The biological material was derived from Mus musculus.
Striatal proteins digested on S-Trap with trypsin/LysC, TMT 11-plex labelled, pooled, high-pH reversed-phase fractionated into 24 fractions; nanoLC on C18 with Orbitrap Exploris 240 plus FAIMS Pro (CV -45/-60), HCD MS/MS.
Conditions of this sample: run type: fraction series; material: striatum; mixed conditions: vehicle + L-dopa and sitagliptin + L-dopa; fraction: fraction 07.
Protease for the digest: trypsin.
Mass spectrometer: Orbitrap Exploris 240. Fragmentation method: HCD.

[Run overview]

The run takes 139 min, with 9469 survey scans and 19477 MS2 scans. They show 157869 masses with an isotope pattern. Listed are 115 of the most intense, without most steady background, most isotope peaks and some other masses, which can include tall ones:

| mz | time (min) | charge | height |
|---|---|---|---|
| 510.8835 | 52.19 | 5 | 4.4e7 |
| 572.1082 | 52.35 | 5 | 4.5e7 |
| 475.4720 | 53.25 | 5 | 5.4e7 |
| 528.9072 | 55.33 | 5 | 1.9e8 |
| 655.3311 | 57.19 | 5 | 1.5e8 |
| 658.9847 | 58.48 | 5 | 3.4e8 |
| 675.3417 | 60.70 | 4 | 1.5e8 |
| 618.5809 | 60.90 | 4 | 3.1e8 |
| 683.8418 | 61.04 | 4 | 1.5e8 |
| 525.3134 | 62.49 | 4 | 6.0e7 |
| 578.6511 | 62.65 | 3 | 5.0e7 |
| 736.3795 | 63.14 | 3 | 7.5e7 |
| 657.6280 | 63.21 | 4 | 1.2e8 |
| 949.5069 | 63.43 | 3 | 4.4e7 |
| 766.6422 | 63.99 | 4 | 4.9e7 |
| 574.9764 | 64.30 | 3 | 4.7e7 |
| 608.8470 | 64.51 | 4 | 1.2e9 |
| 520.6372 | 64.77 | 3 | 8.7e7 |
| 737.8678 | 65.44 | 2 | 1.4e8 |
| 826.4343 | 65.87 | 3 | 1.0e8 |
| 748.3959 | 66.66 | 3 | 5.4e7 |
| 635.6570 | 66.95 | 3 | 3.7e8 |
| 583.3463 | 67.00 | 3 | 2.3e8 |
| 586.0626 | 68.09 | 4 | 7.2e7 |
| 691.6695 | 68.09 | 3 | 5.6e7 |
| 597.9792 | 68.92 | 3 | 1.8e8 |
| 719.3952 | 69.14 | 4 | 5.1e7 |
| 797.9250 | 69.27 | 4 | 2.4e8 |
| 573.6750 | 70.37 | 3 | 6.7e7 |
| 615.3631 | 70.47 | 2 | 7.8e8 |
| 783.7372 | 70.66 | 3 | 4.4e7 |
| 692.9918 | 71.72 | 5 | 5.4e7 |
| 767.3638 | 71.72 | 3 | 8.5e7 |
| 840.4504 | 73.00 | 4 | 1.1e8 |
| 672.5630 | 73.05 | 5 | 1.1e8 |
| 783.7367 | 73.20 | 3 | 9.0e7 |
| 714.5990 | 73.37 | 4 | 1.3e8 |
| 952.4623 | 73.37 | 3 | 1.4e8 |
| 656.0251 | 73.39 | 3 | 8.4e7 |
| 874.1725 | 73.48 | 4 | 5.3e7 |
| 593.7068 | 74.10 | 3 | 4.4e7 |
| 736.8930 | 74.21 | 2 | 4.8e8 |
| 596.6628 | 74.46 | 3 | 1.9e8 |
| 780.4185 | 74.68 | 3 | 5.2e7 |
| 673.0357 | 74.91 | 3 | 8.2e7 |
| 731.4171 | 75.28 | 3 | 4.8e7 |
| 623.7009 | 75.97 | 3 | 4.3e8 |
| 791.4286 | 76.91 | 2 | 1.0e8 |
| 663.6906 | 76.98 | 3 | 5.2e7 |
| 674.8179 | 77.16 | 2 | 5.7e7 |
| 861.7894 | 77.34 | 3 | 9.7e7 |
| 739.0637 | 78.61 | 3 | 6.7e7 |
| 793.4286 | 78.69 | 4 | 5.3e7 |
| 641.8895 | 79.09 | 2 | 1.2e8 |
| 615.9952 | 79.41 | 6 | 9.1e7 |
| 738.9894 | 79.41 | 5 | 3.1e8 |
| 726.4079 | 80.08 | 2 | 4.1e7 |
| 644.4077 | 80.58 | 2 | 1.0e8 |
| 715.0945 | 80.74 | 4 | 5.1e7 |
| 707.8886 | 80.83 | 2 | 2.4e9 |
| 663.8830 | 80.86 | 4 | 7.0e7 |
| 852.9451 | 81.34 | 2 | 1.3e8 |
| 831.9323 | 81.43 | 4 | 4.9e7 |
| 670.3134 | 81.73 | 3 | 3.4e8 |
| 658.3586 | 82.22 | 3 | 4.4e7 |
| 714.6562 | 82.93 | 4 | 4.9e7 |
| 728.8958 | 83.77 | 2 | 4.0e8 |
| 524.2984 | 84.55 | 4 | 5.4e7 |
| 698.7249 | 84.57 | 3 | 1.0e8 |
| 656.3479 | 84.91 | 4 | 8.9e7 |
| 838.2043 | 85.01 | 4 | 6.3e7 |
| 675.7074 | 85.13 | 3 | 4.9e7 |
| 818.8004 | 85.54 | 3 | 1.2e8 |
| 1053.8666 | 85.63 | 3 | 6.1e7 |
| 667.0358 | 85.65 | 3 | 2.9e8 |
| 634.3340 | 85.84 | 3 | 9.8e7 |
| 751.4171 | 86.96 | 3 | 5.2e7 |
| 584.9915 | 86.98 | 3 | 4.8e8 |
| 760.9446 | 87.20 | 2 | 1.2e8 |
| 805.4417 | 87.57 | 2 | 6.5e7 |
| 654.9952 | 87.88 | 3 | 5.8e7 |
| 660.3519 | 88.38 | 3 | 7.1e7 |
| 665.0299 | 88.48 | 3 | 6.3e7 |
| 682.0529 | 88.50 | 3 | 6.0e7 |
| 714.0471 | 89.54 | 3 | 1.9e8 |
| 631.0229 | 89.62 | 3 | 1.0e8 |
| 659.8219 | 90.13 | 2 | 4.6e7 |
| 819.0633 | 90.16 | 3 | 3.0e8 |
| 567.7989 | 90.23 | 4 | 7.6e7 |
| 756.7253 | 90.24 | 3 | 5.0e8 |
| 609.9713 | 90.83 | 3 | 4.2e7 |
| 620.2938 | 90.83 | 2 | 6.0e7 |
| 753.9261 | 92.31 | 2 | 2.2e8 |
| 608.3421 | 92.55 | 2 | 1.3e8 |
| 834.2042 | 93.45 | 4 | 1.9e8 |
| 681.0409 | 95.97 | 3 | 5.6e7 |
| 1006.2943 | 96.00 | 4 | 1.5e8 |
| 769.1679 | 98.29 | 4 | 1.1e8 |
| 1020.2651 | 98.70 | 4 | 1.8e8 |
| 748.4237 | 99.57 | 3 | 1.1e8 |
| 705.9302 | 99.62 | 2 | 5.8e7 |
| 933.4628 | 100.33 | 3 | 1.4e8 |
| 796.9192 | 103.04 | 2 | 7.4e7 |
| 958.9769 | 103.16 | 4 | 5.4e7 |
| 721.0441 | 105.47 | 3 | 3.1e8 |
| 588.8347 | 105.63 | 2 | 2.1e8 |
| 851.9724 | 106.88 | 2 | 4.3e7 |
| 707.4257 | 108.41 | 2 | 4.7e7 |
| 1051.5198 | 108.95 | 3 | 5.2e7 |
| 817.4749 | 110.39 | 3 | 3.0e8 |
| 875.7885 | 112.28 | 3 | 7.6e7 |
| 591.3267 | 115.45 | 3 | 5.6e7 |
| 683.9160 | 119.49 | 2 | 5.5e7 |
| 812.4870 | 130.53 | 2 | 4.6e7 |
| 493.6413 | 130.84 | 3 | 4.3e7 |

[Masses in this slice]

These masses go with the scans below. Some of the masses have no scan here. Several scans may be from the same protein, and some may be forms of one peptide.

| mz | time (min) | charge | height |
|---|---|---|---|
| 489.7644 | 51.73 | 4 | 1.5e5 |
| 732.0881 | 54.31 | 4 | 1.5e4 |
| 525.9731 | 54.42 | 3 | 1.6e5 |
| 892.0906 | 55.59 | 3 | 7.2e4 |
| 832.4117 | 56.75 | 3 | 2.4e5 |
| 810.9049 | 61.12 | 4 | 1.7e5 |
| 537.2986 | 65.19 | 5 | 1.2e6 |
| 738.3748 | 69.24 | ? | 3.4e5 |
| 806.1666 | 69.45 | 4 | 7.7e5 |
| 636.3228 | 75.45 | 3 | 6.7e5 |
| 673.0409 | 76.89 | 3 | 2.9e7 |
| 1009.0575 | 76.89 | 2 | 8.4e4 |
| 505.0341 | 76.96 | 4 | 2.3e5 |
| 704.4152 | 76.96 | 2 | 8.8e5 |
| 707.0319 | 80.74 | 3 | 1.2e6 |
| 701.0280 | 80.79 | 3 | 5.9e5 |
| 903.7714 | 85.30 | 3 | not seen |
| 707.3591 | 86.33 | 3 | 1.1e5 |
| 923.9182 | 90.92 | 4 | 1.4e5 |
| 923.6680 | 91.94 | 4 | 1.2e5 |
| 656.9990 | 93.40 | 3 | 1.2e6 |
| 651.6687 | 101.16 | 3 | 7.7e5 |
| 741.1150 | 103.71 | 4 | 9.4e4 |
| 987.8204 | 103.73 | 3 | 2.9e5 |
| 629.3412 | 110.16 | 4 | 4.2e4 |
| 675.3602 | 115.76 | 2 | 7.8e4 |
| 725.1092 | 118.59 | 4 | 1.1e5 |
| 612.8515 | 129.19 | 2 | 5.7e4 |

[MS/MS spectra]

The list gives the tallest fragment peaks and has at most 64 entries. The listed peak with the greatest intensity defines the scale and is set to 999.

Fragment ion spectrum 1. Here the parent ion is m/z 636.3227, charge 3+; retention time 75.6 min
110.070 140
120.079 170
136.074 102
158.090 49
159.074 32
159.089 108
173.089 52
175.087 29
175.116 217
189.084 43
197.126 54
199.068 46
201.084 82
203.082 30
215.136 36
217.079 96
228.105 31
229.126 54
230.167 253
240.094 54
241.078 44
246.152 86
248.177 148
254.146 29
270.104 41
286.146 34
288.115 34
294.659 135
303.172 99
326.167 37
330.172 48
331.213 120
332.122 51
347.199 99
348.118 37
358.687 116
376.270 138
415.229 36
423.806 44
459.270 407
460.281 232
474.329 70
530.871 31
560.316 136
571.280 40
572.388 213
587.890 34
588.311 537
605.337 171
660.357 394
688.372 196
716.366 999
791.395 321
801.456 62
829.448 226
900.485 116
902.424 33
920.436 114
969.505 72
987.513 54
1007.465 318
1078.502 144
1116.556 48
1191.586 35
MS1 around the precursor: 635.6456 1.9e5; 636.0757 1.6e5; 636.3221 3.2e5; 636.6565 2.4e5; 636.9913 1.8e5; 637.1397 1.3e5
Fragment matches: {"y1": 175.116, "y2": 246.152, "y3": 347.199, "y4": 460.281, "y6": 660.357, "y7": 791.395, "y8": 920.436, "y9": 1007.465, "y10": 1078.502, "y11": 1191.586, "b1": 331.213, "b2": 459.270, "b3": 588.311, "b4": 716.366, "b5": 829.448, "b6": 900.485, "b7": 987.513, "b8": 1116.556, "y1-NH3": 158.090, "y2-NH3": 229.126, "y3-NH3": 330.172, "y8-H2O": 902.424, "b3-NH3": 571.280, "b7-H2O": 969.505, "a3": 560.316, "a4": 688.372, "a5": 801.456, "internal AS": 159.074, "internal TA": 173.089, "internal MA-CO": 175.087, "internal SE-CO": 189.084, "internal LT-H2O": 197.126, "internal SE-H2O": 199.068, "internal AE": 201.084, "internal MA": 203.082, "internal LT": 215.136, "internal SE": 217.079, "internal ASE-H2O": 270.104, "internal ASE": 288.115, "internal EMA": 332.122, "internal SEM": 348.118, "tag ion": 230.167}
Sequence: (+229.16)-TQEQLASEMAELTAR
Match probability: 99%
Protein: Moesin (Msn, P26041)

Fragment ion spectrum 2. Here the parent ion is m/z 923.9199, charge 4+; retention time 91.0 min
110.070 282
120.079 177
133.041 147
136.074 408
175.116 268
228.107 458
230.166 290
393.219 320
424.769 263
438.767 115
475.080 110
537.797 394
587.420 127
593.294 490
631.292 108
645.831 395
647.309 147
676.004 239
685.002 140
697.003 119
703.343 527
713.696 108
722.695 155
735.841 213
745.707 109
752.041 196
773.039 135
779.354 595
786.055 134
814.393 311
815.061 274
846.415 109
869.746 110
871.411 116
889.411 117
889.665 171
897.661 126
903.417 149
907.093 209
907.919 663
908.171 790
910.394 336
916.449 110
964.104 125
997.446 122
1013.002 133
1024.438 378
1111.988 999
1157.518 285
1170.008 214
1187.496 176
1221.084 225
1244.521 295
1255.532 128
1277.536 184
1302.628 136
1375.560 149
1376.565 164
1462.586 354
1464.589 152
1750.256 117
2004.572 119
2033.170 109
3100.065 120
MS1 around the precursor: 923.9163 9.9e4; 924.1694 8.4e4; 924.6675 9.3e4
Fragment matches: {"y1": 175.116, "y3": 393.219, "y5": 593.294, "y7": 779.354, "y8": 910.394, "y9": 1024.438, "y10": 1187.496, "y11": 1244.521, "y12": 1375.560, "y13": 1462.586, "y19++": 1111.988, "y22++": 1277.536, "b1": 587.420, "b4++": 438.767, "b16+++": 773.039, "b27-H2O++": 1750.256, "F immonium": 120.079, "C(cam) immonium": 133.041, "Y immonium": 136.074, "tag ion": 230.166, "y12 M+1": 1376.565}
Sequence: (+229.16)-K(+229.16)TGMM(+15.99)DTDDFRAC(+57.02)LISMGYNMGEAEFAR isolated at M+1
Match probability: 80%
Competing matches: (+229.16)-K(+229.16)TGM(+15.99)MDTDDFRAC(+57.02)LISMGYNMGEAEFAR isolated at M+1 - 5%
Protein: F-actin cross-linking protein (Actn1, A1BN54)

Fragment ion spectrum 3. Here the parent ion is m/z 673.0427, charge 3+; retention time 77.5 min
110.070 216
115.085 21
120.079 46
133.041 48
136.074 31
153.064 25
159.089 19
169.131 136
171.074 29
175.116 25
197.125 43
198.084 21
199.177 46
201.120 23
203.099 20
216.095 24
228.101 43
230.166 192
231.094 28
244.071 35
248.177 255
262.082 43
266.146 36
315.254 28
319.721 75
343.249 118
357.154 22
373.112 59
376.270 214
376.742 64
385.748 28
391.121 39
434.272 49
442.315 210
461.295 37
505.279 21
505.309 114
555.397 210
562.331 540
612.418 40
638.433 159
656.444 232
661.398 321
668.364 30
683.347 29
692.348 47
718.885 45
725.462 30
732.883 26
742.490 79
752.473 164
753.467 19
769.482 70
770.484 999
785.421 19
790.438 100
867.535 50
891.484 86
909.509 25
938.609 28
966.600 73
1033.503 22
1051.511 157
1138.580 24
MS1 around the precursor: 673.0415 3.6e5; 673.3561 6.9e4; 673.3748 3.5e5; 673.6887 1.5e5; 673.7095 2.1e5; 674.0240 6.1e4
Fragment matches: {"y1": 376.270, "y2": 505.309, "y3": 562.331, "y4": 661.398, "y5": 790.438, "y6": 891.484, "y7": 1051.511, "b1": 343.249, "b2": 442.315, "b3": 555.397, "b4": 656.444, "b5": 770.484, "b6": 867.535, "b7": 966.600, "y7-H2O": 1033.503, "b4-H2O": 638.433, "b5-H2O": 752.473, "a1": 315.254, "a5": 742.490, "a7": 938.609, "internal PV-CO": 169.131, "internal PV": 197.125, "internal TN-H2O": 198.084, "internal TE-CO": 203.099, "internal TN": 216.095, "internal TE": 231.094, "internal C(+57.02)T-H2O": 244.071, "internal C(+57.02)T": 262.082, "internal PVC(+57.02)": 357.154, "internal C(+57.02)TE-H2O": 373.112, "internal C(+57.02)TE": 391.121, "C(cam) immonium": 133.041, "tag ion": 230.166}
Sequence: (+229.16)-IVLTNPVC(+57.02)TEVGEK(+229.16)
Match probability: 99%
Protein: Eukaryotic translation initiation factor 2 subunit 3, X-linked (Eif2s3x, Q9Z0N1) (or a close relative)

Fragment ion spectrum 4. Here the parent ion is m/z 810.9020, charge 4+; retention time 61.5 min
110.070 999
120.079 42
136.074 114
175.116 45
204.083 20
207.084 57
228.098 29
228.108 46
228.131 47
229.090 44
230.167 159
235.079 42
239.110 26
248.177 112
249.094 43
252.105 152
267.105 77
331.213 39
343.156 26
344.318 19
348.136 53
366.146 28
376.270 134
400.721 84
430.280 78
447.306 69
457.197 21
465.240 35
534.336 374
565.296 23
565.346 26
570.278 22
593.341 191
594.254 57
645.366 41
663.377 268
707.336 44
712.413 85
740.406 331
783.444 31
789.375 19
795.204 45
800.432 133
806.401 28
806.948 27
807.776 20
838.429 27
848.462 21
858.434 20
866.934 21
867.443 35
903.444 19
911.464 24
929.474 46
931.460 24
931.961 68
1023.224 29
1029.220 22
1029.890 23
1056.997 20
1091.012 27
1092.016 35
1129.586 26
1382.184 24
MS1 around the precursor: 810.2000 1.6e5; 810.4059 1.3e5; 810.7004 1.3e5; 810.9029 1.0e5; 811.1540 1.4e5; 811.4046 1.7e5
Fragment matches: -
Sequence: no confident match

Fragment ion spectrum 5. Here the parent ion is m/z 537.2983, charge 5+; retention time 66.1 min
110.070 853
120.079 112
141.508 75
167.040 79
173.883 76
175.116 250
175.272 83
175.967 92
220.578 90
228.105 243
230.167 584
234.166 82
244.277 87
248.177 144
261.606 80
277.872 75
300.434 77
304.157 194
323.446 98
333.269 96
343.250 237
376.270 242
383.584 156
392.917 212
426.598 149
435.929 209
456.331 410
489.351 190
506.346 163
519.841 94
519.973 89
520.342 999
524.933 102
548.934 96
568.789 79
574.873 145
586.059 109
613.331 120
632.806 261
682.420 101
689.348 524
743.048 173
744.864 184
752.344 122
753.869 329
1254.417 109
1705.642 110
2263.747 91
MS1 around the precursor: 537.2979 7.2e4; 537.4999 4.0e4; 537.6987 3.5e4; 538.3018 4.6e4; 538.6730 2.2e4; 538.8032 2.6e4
Fragment matches: {"y1": 175.116, "y2": 304.157, "y6": 752.344, "y10++": 632.806, "y11++": 689.348, "y12++": 753.869, "y16+++": 743.048, "b1": 343.250, "b2": 456.331, "b4": 682.420, "b5++": 520.342, "b6+++": 392.917, "b7+++": 435.929, "y12-H2O++": 744.864, "H immonium": 110.070, "F immonium": 120.079, "tag ion": 230.167}
Sequence: (+229.16)-LLPEK(+229.16)HEIENLRAFTEER
Match probability: 99%
Protein: Inverted formin-2 (Inf2, Q0GNC1)

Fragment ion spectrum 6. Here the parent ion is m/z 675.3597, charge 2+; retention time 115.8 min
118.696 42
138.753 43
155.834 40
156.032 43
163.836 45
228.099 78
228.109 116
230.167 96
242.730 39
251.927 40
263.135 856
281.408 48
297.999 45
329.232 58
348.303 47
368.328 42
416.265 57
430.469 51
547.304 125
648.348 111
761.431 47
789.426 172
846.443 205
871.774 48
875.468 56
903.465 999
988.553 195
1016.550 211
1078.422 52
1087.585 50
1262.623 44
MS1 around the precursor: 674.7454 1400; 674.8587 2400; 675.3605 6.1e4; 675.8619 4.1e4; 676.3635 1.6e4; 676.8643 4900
Fragment matches: {"y2": 263.135, "b1": 329.232, "b2": 416.265, "b3": 547.304, "b5": 789.426, "b6": 846.443, "b7": 903.465, "b8": 1016.550, "b9": 1087.585, "a5": 761.431, "a7": 875.468, "a8": 988.553, "tag ion": 230.167}
Sequence: (+229.16)-VSMELGGLAPF
Match probability: 99%
Protein: Succinate-semialdehyde dehydrogenase, mitochondrial (Aldh5a1, Q8BWF0)

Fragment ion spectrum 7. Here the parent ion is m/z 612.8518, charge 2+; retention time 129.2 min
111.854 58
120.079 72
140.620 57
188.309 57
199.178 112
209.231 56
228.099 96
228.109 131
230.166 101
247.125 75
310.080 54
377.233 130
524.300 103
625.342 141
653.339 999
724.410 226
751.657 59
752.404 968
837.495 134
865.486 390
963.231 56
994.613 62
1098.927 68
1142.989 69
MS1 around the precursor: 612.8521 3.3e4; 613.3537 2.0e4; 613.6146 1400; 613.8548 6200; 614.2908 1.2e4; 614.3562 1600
Fragment matches: {"y2": 247.125, "b1": 377.233, "b2": 524.300, "b3": 653.339, "b4": 752.404, "b5": 865.486, "a3": 625.342, "a4": 724.410, "a5": 837.495, "F immonium": 120.079, "tag ion": 230.166}
Sequence: (+229.16)-FFEVILID
Match probability: 99%
Protein: Large ribosomal subunit protein eL15 (Rpl15, Q9CZM2)

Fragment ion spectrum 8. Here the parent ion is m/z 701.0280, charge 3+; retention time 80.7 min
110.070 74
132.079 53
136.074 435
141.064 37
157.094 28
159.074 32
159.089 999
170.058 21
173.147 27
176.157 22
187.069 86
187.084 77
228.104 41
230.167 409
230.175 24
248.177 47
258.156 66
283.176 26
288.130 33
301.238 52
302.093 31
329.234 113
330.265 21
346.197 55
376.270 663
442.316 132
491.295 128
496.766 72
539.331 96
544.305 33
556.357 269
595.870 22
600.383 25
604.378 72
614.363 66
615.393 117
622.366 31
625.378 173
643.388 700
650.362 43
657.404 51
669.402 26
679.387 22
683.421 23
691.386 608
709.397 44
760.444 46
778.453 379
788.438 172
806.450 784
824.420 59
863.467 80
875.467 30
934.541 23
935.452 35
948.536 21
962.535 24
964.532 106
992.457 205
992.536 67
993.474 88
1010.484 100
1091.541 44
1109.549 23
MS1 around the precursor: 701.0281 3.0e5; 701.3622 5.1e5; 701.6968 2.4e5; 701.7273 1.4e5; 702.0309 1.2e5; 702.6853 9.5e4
Fragment matches: {"y1": 376.270, "y2": 539.331, "y3": 622.366, "y4": 709.397, "y5": 824.420, "y7": 1010.484, "y8": 1109.549, "b1": 329.234, "b2": 442.316, "b3": 556.357, "b4": 643.388, "b5": 806.450, "y4-H2O": 691.386, "y4-H2O++": 346.197, "y6-H2O": 935.452, "y8-H2O": 1091.541, "b4-H2O": 625.378, "b5-H2O": 788.438, "a1": 301.238, "a4": 615.393, "a5": 778.453, "internal VG": 157.094, "internal GE-CO": 159.074, "internal GE": 187.069, "internal GED": 302.093, "Y immonium": 136.074, "W immonium": 159.089, "tag ion": 230.167}
Sequence: (+229.16)-VLNSYWVGEDST(-18.01)YK(+229.16)
Match probability: 65%
Competing matches: (+229.16)-VLNSYWVGEDS(-18.01)TYK(+229.16) - 20%; something else - 15%
Protein: Large ribosomal subunit protein eL15 (Rpl15, Q9CZM2)

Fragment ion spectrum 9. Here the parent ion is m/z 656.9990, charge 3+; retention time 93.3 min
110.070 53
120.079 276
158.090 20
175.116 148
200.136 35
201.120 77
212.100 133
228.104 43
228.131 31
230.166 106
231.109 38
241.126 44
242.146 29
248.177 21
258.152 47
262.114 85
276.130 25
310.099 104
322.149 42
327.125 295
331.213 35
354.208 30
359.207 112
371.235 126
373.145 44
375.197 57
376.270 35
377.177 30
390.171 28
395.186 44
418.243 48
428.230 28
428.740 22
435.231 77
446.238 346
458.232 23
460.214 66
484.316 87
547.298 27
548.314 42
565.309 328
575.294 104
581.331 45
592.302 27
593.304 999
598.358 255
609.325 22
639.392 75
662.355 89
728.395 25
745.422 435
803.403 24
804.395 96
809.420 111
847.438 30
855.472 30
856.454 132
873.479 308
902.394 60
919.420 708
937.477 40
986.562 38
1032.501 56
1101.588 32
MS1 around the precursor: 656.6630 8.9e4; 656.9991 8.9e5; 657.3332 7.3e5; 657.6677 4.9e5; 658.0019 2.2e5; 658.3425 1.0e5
Fragment matches: {"y1": 175.116, "y2": 322.149, "y3": 435.231, "y4": 548.314, "y5": 662.355, "y6": 809.420, "y7": 937.477, "b1": 359.207, "b2": 446.238, "b3": 593.304, "b5": 804.395, "b6": 919.420, "b7": 1032.501, "y1-NH3": 158.090, "y2-CH4SO": 258.152, "y3-CH4SO": 371.235, "y4-CH4SO": 484.316, "y5-CH4SO": 598.358, "y6-CH4SO": 745.422, "y7-CH4SO": 873.479, "y8-CH4SO": 986.562, "y9-CH4SO": 1101.588, "b2-H2O": 428.230, "b3-H2O": 575.294, "b6-NH3": 902.394, "a1": 331.213, "a2": 418.243, "a3": 565.309, "internal NI-CO": 200.136, "internal PN": 212.100, "internal NI": 228.131, "internal LQ": 242.146, "internal FN": 262.114, "internal QF": 276.130, "internal PND": 327.125, "internal FNI": 375.197, "internal QFN": 390.171, "F immonium": 120.079, "tag ion": 230.166}
Sequence: (+229.16)-ESFPNDLQFNILM(+15.99)R
Match probability: 99%
Protein: CLIP-associating protein 2 (Clasp2, Q8BRT1)

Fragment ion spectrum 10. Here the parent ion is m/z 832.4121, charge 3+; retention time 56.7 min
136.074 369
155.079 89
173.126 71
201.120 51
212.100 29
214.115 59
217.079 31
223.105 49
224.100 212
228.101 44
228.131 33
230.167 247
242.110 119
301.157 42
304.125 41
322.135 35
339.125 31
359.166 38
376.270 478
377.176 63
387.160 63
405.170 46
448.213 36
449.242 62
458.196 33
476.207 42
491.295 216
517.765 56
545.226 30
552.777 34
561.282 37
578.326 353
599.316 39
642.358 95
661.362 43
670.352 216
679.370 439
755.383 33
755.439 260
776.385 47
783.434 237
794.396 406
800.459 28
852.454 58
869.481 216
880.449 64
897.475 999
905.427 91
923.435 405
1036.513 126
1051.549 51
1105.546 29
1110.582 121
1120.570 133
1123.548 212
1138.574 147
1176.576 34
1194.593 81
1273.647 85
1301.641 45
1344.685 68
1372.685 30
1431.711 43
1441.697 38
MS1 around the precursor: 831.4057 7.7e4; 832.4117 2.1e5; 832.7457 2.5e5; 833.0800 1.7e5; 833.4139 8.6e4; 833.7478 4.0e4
Fragment matches: {"y1": 376.270, "y2": 491.295, "y3": 578.326, "y4": 679.370, "y5": 794.396, "y6": 923.435, "y7": 1036.513, "y8": 1123.548, "y9": 1194.593, "b3": 301.157, "b7": 599.316, "b8": 670.352, "b9": 783.434, "b10": 897.475, "b10++": 449.242, "b12": 1051.549, "b13": 1138.574, "b14": 1301.641, "b15": 1372.685, "y4-H2O": 661.362, "y5-H2O": 776.385, "y6-H2O": 905.427, "y8-H2O": 1105.546, "y9-H2O": 1176.576, "b10-NH3": 880.449, "b12-NH3++": 517.765, "b13-H2O": 1120.570, "b13-NH3++": 561.282, "b16-H2O": 1441.697, "a8": 642.358, "a9": 755.439, "a10": 869.481, "a13": 1110.582, "a14": 1273.647, "a15": 1344.685, "internal PG": 155.079, "internal SL-CO": 173.126, "internal SL": 201.120, "internal NP": 212.100, "internal DT": 217.079, "internal PGS-H2O": 224.100, "internal LN": 228.131, "internal PGS": 242.110, "internal SYA-H2O": 304.125, "internal SYA": 322.135, "internal PGSY": 405.170, "internal PGSYA": 476.207, "Y immonium": 136.074, "tag ion": 230.167}
Sequence: SGRLGAGALNPGSYASLEDTSDK(+229.16)
Match probability: 99%
Protein: CLIP-associating protein 2 (Clasp2, Q8BRT1)

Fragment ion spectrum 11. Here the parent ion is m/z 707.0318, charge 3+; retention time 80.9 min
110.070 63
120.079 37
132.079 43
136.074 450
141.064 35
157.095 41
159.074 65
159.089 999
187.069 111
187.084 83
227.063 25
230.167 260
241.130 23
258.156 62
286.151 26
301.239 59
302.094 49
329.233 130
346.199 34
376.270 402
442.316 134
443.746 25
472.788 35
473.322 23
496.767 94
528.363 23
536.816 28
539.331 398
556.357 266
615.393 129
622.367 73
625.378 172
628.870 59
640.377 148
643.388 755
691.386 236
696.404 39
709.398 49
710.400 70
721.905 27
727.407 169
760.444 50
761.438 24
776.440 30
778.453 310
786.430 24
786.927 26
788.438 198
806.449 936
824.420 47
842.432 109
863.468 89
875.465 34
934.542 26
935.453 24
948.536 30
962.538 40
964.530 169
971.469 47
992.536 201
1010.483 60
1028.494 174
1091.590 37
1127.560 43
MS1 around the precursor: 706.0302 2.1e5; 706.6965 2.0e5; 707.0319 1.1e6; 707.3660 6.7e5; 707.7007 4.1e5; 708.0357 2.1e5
Fragment matches: {"y1": 376.270, "y2": 539.331, "y3": 640.377, "y4": 727.407, "y5": 842.432, "y6": 971.469, "y7": 1028.494, "y8": 1127.560, "b1": 329.233, "b2": 442.316, "b3": 556.357, "b4": 643.388, "b5": 806.449, "b7": 1091.590, "y3-H2O": 622.367, "y4-H2O": 709.398, "y5-H2O": 824.420, "y7-H2O": 1010.483, "b4-H2O": 625.378, "b5-H2O": 788.438, "a1": 301.239, "a3": 528.363, "a4": 615.393, "a5": 778.453, "internal VG": 157.095, "internal GE-CO": 159.074, "internal GE": 187.069, "internal WV-CO": 258.156, "internal WV": 286.151, "internal GED": 302.094, "Y immonium": 136.074, "W immonium": 159.089, "tag ion": 230.167}
Sequence: (+229.16)-VLNSYWVGEDSTYK(+229.16)
Match probability: 99%
Protein: Large ribosomal subunit protein eL15 (Rpl15, Q9CZM2)

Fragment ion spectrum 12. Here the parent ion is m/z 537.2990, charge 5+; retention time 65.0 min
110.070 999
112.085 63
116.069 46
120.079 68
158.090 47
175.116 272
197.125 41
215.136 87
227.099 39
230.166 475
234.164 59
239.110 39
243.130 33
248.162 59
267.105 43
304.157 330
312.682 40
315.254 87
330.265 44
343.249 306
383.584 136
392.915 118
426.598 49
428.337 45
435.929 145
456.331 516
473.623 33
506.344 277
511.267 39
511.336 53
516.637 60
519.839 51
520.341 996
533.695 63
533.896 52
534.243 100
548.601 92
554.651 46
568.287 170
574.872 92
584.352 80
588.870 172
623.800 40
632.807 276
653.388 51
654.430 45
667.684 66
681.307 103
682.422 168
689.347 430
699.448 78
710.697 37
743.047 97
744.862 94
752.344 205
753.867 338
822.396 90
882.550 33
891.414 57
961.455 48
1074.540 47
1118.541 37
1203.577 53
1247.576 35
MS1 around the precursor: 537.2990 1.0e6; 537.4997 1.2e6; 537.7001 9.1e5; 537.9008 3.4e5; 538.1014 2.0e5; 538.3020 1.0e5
The same precursor as scan 5. Recurring here: that scan's b7+++, y1, y2, y6, y10++, y11++, y12++ and y16+++.
Fragment matches: {"y1": 175.116, "y2": 304.157, "y4": 534.243, "y5": 681.307, "y6": 752.344, "y8++": 511.267, "y9++": 568.287, "y10++": 632.807, "y11++": 689.347, "y12++": 753.867, "y13++": 822.396, "y13+++": 548.601, "y14+++": 667.684, "y15+++": 710.697, "y16+++": 743.047, "b1": 343.249, "b2": 456.331, "b4": 682.422, "b5++": 520.341, "b6++": 588.870, "b6+++": 392.915, "b7++": 653.388, "b7+++": 435.929, "b8+++": 473.623, "b9+++": 516.637, "b10+++": 554.651, "y1-NH3": 158.090, "y7-NH3": 891.414, "y9-NH3": 1118.541, "y10-NH3": 1247.576, "y10-H2O++": 623.800, "y12-H2O++": 744.862, "b5-H2O++": 511.336, "a1": 315.254, "a2": 428.337, "a4": 654.430, "p-H2O^5": 533.695, "p-NH3^5": 533.896, "internal EI-CO": 215.136, "internal PE": 227.099, "internal HE-CO": 239.110, "internal EI": 243.130, "internal HE": 267.105, "internal PEK(+229.16)": 584.352, "H immonium": 110.070, "R-NH3 immonium": 112.085, "F immonium": 120.079, "tag ion": 230.166}
Sequence: (+229.16)-LLPEK(+229.16)HEIENLRAFTEER
Match probability: 99%
Protein: Inverted formin-2 (Inf2, Q0GNC1)

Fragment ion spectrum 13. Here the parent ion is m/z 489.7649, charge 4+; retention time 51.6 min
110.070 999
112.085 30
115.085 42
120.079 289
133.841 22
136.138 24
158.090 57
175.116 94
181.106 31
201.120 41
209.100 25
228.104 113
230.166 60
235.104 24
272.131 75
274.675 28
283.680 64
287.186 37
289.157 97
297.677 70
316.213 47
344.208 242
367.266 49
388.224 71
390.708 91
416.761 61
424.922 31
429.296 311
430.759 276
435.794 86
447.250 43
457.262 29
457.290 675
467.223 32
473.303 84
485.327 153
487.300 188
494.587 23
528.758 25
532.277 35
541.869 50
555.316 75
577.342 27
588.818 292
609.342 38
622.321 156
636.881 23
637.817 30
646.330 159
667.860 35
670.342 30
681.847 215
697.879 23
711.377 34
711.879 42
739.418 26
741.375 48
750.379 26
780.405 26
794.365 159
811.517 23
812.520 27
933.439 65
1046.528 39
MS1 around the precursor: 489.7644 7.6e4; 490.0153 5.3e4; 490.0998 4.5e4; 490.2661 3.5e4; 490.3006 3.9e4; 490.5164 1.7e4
Fragment matches: {"y1": 175.116, "y3": 289.157, "y4": 388.224, "y6": 622.321, "y8": 794.365, "y10++": 532.277, "y11++": 588.818, "y12++": 646.330, "y13++": 681.847, "y14++": 750.379, "b1": 287.186, "b2": 344.208, "b3": 457.290, "b4++": 297.677, "b6": 780.405, "b6++": 390.708, "b7++": 447.250, "b11++": 667.860, "b12++": 711.377, "y1-NH3": 158.090, "y3-NH3": 272.131, "y9-NH3": 933.439, "y9-NH3++": 467.223, "y10-NH3": 1046.528, "y12-NH3++": 637.817, "y14-H2O++": 741.375, "a2": 316.213, "a3": 429.296, "internal HA-CO": 181.106, "internal HA": 209.100, "internal SF": 235.104, "H immonium": 110.070, "R-NH3 immonium": 112.085, "F immonium": 120.079, "tag ion": 230.166, "b12++ M+1": 711.879}
Sequence: (+229.16)-GGLHADLLRGDSFVGGR
Match probability: 99%
Protein: Succinate-semialdehyde dehydrogenase, mitochondrial (Aldh5a1, Q8BWF0)

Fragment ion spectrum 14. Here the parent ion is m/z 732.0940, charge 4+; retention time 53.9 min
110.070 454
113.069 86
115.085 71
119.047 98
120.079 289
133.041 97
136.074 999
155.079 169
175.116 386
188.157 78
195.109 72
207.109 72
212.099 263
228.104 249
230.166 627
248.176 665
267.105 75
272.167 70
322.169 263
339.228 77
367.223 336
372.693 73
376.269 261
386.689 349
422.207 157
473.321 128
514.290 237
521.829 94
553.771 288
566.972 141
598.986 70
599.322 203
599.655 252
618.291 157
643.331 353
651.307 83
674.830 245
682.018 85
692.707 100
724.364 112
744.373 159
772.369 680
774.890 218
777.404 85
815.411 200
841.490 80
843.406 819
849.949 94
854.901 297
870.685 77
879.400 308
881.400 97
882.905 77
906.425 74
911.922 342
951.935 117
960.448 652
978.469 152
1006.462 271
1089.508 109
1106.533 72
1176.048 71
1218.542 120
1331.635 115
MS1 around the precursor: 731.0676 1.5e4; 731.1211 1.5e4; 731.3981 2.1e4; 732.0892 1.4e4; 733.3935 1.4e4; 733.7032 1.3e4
Fragment matches: {"y1": 175.116, "y7": 879.400, "y9": 1106.533, "y9++": 553.771, "y10++": 618.291, "y11++": 674.830, "y12++": 724.364, "y13++": 774.890, "y14++": 854.901, "y15++": 911.922, "y16++": 960.448, "b1": 367.223, "b2": 514.290, "b3": 643.331, "b3++": 322.169, "b4": 772.369, "b4++": 386.689, "b5": 843.406, "b5++": 422.207, "b6": 1006.462, "y9-NH3": 1089.508, "y10-NH3": 1218.542, "y11-NH3": 1331.635, "y16-NH3++": 951.935, "a1": 339.228, "a4": 744.373, "a5": 815.411, "a6": 978.469, "internal PN": 212.099, "H immonium": 110.070, "F immonium": 120.079, "C(cam) immonium": 133.041, "Y immonium": 136.074, "tag ion": 230.166}
Sequence: (+229.16)-HFEEAYPNC(+57.02)TVLEARPC(+57.02)YNVAR
Match probability: 99%
Protein: Mechanosensitive cation channel TMEM63B (Tmem63b, Q3TWI9)

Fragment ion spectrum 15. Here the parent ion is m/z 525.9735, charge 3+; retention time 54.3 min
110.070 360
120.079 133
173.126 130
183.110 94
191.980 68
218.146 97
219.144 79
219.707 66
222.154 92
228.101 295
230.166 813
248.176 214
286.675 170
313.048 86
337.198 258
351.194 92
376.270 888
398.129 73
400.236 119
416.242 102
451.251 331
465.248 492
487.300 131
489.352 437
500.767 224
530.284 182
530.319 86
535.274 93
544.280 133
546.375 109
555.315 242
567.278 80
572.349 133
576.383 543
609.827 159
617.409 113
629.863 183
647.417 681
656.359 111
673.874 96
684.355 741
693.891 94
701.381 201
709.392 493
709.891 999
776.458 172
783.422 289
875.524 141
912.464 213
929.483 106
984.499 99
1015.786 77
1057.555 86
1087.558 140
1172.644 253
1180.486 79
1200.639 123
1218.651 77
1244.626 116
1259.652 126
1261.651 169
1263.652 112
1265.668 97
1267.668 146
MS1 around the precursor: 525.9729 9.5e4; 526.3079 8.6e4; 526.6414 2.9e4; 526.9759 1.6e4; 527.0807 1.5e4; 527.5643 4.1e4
Fragment matches: {"y1": 376.270, "y2": 489.352, "y3": 576.383, "y4": 647.417, "y5": 776.458, "y6": 875.524, "b1": 416.242, "b2++": 286.675, "b3": 701.381, "b3++": 351.194, "b5": 929.483, "b5++": 465.248, "b6++": 500.767, "b7": 1087.558, "b7++": 544.280, "b8": 1200.639, "b2-NH3": 555.315, "b3-NH3": 684.355, "b4-NH3": 783.422, "b5-NH3": 912.464, "b7-H2O++": 535.274, "a8": 1172.644, "tag ion": 230.166}
Sequence: (+229.16)-WREVEASLK(+229.16)
Match probability: 99%
Protein: Golgb1 protein (Golgb1, B2RWW2)

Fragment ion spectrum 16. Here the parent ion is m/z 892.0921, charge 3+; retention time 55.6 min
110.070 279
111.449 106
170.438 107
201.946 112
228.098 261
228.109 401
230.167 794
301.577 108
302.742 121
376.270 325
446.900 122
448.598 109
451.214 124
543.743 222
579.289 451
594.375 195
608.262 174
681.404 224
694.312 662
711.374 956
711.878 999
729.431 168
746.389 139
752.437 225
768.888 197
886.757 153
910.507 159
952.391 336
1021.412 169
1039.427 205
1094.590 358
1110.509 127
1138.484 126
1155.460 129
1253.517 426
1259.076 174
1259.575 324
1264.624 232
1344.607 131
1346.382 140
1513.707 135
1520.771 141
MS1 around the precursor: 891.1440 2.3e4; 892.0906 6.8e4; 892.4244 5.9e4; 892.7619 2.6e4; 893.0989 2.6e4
Fragment matches: {"y1": 376.270, "y3": 594.375, "y4": 681.404, "y5": 752.437, "y7": 910.507, "y9": 1094.590, "y12++": 711.374, "y13++": 768.888, "b3": 579.289, "b4": 694.312, "b6": 952.391, "b7": 1039.427, "b8": 1138.484, "b9": 1253.517, "b7-H2O": 1021.412, "tag ion": 230.167, "y12++ M+1": 711.878}
Sequence: (+229.16)-SFDDEESVDGNRPSSAASAFK(+229.16)
Match probability: 99%
Protein: CLIP-associating protein 2 (Clasp2, Q8BRT1)

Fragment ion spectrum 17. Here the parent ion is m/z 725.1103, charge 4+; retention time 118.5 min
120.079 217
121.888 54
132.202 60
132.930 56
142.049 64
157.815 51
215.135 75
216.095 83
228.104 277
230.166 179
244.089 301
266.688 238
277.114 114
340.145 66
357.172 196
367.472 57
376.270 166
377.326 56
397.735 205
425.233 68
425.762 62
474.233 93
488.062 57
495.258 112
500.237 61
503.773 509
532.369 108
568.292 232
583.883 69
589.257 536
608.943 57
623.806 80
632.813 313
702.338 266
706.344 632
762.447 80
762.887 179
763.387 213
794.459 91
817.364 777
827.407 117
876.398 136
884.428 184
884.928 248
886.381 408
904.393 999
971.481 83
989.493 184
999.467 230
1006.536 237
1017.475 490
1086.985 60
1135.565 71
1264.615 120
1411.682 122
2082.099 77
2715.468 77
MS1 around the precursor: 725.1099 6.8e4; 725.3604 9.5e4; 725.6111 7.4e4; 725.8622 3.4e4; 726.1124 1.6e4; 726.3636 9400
Fragment matches: {"y1": 376.270, "y2": 532.369, "y2++": 266.688, "y4": 794.459, "y4++": 397.735, "y6": 1006.536, "y6++": 503.773, "y7++": 568.292, "y8": 1264.615, "y8++": 632.813, "y9": 1411.682, "y9++": 706.344, "y10++": 762.887, "y11++": 827.407, "y12++": 884.428, "b2": 474.233, "b3": 589.257, "b4": 702.338, "b5": 817.364, "b6": 904.393, "b7": 1017.475, "y6-NH3++": 495.258, "y8-H2O++": 623.806, "b6-H2O": 886.381, "b7-H2O": 999.467, "a6": 876.398, "internal NE-CO": 216.095, "internal NE": 244.089, "internal FE": 277.114, "internal INE": 357.172, "F immonium": 120.079, "tag ion": 230.166, "y10++ M+1": 763.387, "y12++ M+1": 884.928}
Sequence: (+229.16)-EDDLDSLINEIFEEPDFDRK(+229.16)
Match probability: 99%
Protein: Cilia- and flagella-associated protein 418 (Cfap418, Q3UJP5)

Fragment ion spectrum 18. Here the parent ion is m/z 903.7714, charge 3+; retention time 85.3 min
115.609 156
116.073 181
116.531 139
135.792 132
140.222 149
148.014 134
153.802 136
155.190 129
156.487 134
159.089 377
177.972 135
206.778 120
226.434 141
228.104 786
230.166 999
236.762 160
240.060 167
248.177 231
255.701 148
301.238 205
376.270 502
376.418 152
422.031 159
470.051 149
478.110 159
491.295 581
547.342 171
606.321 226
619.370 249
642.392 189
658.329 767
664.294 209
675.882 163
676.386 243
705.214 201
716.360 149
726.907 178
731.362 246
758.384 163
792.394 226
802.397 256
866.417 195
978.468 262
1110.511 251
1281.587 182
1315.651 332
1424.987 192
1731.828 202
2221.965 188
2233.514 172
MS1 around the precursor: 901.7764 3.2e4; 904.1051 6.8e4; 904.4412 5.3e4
Fragment matches: {"y1": 376.270, "y2": 491.295, "y3": 606.321, "y4": 792.394, "y5": 978.468, "y8": 1281.587, "b4": 716.360, "b9": 1315.651, "b9++": 658.329, "b11++": 758.384, "b13": 1731.828, "b13++": 866.417, "y16-H2O++": 1110.511, "W immonium": 159.089, "tag ion": 230.166}
Sequence: (+229.16)-LEEDRQSLDISSEWWDDK(+229.16)
Match probability: 99%
Protein: Breast cancer metastasis-suppressor 1 homolog (Brms1, Q99N20)

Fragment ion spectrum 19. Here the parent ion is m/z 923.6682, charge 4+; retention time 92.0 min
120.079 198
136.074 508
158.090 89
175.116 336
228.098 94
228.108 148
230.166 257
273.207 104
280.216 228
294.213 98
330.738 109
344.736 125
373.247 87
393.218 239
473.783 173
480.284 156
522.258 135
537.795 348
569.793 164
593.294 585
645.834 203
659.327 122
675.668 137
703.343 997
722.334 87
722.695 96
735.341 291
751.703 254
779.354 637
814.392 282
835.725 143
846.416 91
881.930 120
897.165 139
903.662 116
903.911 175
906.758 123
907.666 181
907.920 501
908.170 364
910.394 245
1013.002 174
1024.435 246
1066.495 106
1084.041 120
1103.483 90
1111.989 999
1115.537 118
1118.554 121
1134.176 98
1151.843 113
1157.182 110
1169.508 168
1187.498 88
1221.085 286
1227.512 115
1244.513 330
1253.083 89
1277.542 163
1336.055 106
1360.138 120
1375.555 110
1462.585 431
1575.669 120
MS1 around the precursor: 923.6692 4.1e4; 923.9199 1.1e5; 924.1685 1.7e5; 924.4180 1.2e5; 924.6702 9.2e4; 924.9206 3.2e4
Fragment matches: {"y1": 175.116, "y3": 393.218, "y4": 522.258, "y5": 593.294, "y6": 722.334, "y7": 779.354, "y8": 910.394, "y9": 1024.435, "y10": 1187.498, "y11": 1244.513, "y12": 1375.555, "y13": 1462.585, "y14": 1575.669, "y19++": 1111.989, "y20++": 1169.508, "y22++": 1277.542, "b1++": 294.213, "b2++": 344.736, "b3++": 373.247, "b6++": 569.793, "b9++": 735.341, "b15++": 1115.537, "b18++": 1253.083, "b18+++": 835.725, "y1-NH3": 158.090, "y19-NH3++": 1103.483, "p-CH4SO++++": 907.666, "F immonium": 120.079, "Y immonium": 136.074, "tag ion": 230.166, "p-CH4SO++++ M+1": 907.920, "p-CH4SO++++ M+2": 908.170}
Sequence: (+229.16)-K(+229.16)TGMM(+15.99)DTDDFRAC(+57.02)LISMGYNMGEAEFAR
Match probability: 60%
Competing matches: (+229.16)-K(+229.16)TGM(+15.99)MDTDDFRAC(+57.02)LISMGYNMGEAEFAR - 40%
Protein: F-actin cross-linking protein (Actn1, A1BN54)

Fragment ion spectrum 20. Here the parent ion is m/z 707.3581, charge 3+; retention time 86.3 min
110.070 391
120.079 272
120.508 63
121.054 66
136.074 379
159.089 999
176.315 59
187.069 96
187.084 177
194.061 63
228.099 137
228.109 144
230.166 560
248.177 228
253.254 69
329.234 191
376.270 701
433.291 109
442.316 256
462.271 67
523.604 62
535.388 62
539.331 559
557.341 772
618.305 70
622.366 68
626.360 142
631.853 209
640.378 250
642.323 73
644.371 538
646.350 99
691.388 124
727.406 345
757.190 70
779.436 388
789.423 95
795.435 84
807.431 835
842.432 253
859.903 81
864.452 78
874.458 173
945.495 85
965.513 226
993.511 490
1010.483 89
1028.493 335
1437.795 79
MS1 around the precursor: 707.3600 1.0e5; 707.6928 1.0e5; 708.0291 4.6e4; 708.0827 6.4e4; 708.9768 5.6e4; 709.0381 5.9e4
Relative to scan 11, the neutral mass is about 0.98 Da heavier. Shared peaks include scan 11's b1, b2, y1, y2, y3, y4, y5 and y7. Shifted by that mass: scan 11's b3 to 557.341, b4 to 644.371, b5 to 807.431.
Fragment matches: {"y1": 376.270, "y2": 539.331, "y3": 640.378, "y4": 727.406, "y5": 842.432, "y7": 1028.493, "b1": 329.234, "b2": 442.316, "b3": 557.341, "b4": 644.371, "b5": 807.431, "b6": 993.511, "y3-H2O": 622.366, "y7-H2O": 1010.483, "b4-H2O": 626.360, "b5-H2O": 789.423, "a5": 779.436, "a6": 965.513, "internal GE": 187.069, "Y immonium": 136.074, "W immonium": 159.089, "tag ion": 230.166}
Sequence: (+229.16)-VLN(+0.98)SYWVGEDSTYK(+229.16)
Match probability: 99%
Protein: Large ribosomal subunit protein eL15 (Rpl15, Q9CZM2)

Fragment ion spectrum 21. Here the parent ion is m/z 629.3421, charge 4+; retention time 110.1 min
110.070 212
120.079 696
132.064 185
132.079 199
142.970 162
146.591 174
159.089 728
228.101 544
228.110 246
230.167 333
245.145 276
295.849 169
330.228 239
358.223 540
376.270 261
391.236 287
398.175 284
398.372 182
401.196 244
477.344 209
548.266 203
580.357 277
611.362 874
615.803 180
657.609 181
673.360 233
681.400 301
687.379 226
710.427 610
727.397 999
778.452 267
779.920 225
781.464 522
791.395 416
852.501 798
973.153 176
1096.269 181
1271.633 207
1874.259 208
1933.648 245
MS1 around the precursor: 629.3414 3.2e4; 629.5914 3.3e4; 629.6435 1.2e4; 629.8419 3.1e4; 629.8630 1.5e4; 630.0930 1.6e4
Fragment matches: {"y7": 791.395, "b1": 358.223, "b4": 611.362, "b5": 710.427, "b6": 781.464, "b7": 852.501, "y7-CH4SO": 727.397, "y11-CH4SO": 1271.633, "a1": 330.228, "internal PWN": 398.175, "F immonium": 120.079, "W immonium": 159.089, "tag ion": 230.167}
Sequence: (+229.16)-QPVGVAAIITPWNFPSAM(+15.99)ITR
Match probability: 90%
Protein: Succinate-semialdehyde dehydrogenase, mitochondrial (Aldh5a1, Q8BWF0)

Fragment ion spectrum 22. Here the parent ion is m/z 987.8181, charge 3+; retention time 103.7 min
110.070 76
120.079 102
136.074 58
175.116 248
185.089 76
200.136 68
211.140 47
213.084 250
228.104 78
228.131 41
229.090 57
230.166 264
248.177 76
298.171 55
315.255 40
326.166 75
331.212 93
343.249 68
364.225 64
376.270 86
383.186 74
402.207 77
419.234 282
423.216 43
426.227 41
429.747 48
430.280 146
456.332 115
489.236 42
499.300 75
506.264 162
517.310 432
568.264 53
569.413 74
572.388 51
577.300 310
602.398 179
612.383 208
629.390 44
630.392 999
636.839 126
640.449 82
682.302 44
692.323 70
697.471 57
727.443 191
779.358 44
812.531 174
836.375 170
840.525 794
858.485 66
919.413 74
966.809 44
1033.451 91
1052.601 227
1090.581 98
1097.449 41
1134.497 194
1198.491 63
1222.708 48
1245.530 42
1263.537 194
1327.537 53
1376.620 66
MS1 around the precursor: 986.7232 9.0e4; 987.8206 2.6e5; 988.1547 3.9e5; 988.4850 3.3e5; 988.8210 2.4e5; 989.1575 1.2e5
Fragment matches: {"y1": 175.116, "y3": 419.234, "y4": 506.264, "y5": 577.300, "y6": 692.323, "y7": 779.358, "y8": 836.375, "y10": 1097.449, "y11": 1198.491, "y12": 1327.537, "b1": 331.212, "b2": 430.280, "b3": 517.310, "b4": 630.392, "b5": 727.443, "b6": 840.525, "b8": 1052.601, "b10": 1222.708, "y3-NH3": 402.207, "y4-NH3": 489.236, "y9-CH4SO": 919.413, "y10-CH4SO": 1033.451, "y11-CH4SO": 1134.497, "y12-CH4SO": 1263.537, "y13-CH4SO": 1376.620, "b3-H2O": 499.300, "b4-H2O": 612.383, "a4": 602.398, "a6": 812.531, "internal SP": 185.089, "internal NL-CO": 200.136, "internal LP": 211.140, "internal PD": 213.084, "internal NL": 228.131, "internal NN": 229.090, "internal SLP": 298.171, "internal LPD": 326.166, "internal PDLG": 383.186, "internal PLPD": 423.216, "internal PDLGAN": 568.264, "F immonium": 120.079, "tag ion": 230.166}
Sequence: (+229.16)-TVSLPLPDLGANNLETNM(+15.99)GSDASPFR
Match probability: 99%
Protein: tRNA (adenine(58)-N(1))-methyltransferase catalytic subunit TRMT61A (Trmt61a, Q80XC2)

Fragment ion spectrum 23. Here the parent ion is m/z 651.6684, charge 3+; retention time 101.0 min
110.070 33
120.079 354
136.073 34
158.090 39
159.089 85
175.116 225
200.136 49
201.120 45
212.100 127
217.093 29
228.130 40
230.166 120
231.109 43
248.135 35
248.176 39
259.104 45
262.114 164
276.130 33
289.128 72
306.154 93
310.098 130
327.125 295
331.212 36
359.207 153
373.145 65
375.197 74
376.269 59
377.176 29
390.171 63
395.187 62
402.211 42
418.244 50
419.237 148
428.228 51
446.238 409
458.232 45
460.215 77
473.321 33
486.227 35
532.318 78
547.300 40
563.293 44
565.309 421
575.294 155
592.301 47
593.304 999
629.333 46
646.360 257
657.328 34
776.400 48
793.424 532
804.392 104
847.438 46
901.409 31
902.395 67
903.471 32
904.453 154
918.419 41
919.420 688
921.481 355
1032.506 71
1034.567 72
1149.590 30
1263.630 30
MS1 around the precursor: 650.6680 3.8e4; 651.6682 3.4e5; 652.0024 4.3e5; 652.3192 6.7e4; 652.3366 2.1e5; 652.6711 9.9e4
Against scan 9, the neutral mass is about 15.99 Da lighter. The peaks in common include that scan's b1, b2, b3, b5, b6, b7 and y1. Shifted by that mass: scan 9's y2 to 306.154, y3 to 419.237, y4 to 532.318, y5 to 646.360, y6 to 793.424.
Fragment matches: {"y1": 175.116, "y2": 306.154, "y3": 419.237, "y4": 532.318, "y5": 646.360, "y6": 793.424, "y7": 921.481, "y8": 1034.567, "y9": 1149.590, "y10": 1263.630, "b1": 359.207, "b2": 446.238, "b3": 593.304, "b5": 804.392, "b6": 919.420, "b7": 1032.506, "y1-NH3": 158.090, "y2-NH3": 289.128, "y3-NH3": 402.211, "y5-NH3": 629.333, "y6-NH3": 776.400, "y7-NH3": 904.453, "b2-H2O": 428.228, "b3-H2O": 575.294, "b6-H2O": 901.409, "b6-NH3": 902.395, "a1": 331.212, "a2": 418.244, "a3": 565.309, "internal NI-CO": 200.136, "internal PN": 212.100, "internal NI": 228.130, "internal QF-CO": 248.135, "internal FN": 262.114, "internal QF": 276.130, "internal PND": 327.125, "internal FNI": 375.197, "internal QFN": 390.171, "F immonium": 120.079, "tag ion": 230.166}
Sequence: (+229.16)-ESFPNDLQFNILMR
Match probability: 99%
Protein: CLIP-associating protein 2 (Clasp2, Q8BRT1)

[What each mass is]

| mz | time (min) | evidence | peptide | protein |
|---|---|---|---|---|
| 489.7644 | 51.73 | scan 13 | (+229.16)-GGLHADLLRGDSFVGGR | Aldh5a1 |
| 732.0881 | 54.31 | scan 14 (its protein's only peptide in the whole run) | (+229.16)-HFEEAYPNC(+57.02)TVLEARPC(+57.02)YNVAR | Tmem63b (rests on one peptide) |
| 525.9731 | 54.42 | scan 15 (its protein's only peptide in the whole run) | (+229.16)-WREVEASLK(+229.16) | Golgb1 (rests on one peptide) |
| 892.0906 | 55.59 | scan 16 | (+229.16)-SFDDEESVDGNRPSSAASAFK(+229.16) | Clasp2 |
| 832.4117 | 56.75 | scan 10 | SGRLGAGALNPGSYASLEDTSDK(+229.16) | Clasp2 |
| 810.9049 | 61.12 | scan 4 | no label | - |
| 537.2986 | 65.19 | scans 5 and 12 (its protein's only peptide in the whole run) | (+229.16)-LLPEK(+229.16)HEIENLRAFTEER | Inf2 (rests on one peptide) |
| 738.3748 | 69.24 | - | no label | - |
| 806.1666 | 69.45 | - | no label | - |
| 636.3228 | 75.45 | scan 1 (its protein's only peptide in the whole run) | (+229.16)-TQEQLASEMAELTAR | Msn (rests on one peptide) |
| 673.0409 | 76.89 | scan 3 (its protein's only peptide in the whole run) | (+229.16)-IVLTNPVC(+57.02)TEVGEK(+229.16) | Eif2s3x (or a close relative) (rests on one peptide) |
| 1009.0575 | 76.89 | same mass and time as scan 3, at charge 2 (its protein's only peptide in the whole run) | (+229.16)-IVLTNPVC(+57.02)TEVGEK(+229.16) | Eif2s3x (or a close relative) (rests on one peptide) |
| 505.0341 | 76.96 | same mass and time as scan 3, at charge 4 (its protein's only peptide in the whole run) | (+229.16)-IVLTNPVC(+57.02)TEVGEK(+229.16) | Eif2s3x (or a close relative) (rests on one peptide) |
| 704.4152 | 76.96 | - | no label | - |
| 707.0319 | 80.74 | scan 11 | (+229.16)-VLNSYWVGEDSTYK(+229.16) | Rpl15 |
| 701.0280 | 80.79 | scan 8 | (+229.16)-VLNSYWVGEDST(-18.01)YK(+229.16) (site uncertain) | Rpl15 |
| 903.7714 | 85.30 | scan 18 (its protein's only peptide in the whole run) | (+229.16)-LEEDRQSLDISSEWWDDK(+229.16) | Brms1 (rests on one peptide) |
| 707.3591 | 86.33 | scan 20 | (+229.16)-VLN(+0.98)SYWVGEDSTYK(+229.16) | Rpl15 |
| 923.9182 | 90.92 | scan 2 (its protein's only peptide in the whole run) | (+229.16)-K(+229.16)TGMM(+15.99)DTDDFRAC(+57.02)LISMGYNMGEAEFAR isolated at M+1 (site uncertain) | Actn1 (rests on one peptide) |
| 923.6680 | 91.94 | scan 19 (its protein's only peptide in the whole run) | (+229.16)-K(+229.16)TGMM(+15.99)DTDDFRAC(+57.02)LISMGYNMGEAEFAR (site uncertain) | Actn1 (rests on one peptide) |
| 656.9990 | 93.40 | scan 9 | (+229.16)-ESFPNDLQFNILM(+15.99)R | Clasp2 |
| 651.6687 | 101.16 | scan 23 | (+229.16)-ESFPNDLQFNILMR | Clasp2 |
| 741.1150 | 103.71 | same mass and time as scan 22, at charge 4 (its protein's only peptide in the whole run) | (+229.16)-TVSLPLPDLGANNLETNM(+15.99)GSDASPFR | Trmt61a (rests on one peptide) |
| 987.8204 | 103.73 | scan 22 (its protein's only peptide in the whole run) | (+229.16)-TVSLPLPDLGANNLETNM(+15.99)GSDASPFR | Trmt61a (rests on one peptide) |
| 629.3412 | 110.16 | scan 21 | (+229.16)-QPVGVAAIITPWNFPSAM(+15.99)ITR | Aldh5a1 |
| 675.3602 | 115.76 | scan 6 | (+229.16)-VSMELGGLAPF | Aldh5a1 |
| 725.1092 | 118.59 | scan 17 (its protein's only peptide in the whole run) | (+229.16)-EDDLDSLINEIFEEPDFDRK(+229.16) | Cfap418 (rests on one peptide) |
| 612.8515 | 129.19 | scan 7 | (+229.16)-FFEVILID | Rpl15 |

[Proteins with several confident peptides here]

- Scans 6, 13 and 21: 3 peptides of Succinate-semialdehyde dehydrogenase, mitochondrial (Aldh5a1, Q8BWF0). These scans cover residues 40-56, 181-201 and 291-301 of its 523 residues.
- Scans 7, 8, 11 and 20: 2 peptides of Large ribosomal subunit protein eL15 (Rpl15, Q9CZM2). These scans cover residues 115-136 of its 204 residues.
- Scans 9, 10, 16 and 23: 3 peptides of CLIP-associating protein 2 (Clasp2, Q8BRT1). These scans cover residues 14-34, 398-420 and 758-771 of its 1286 residues.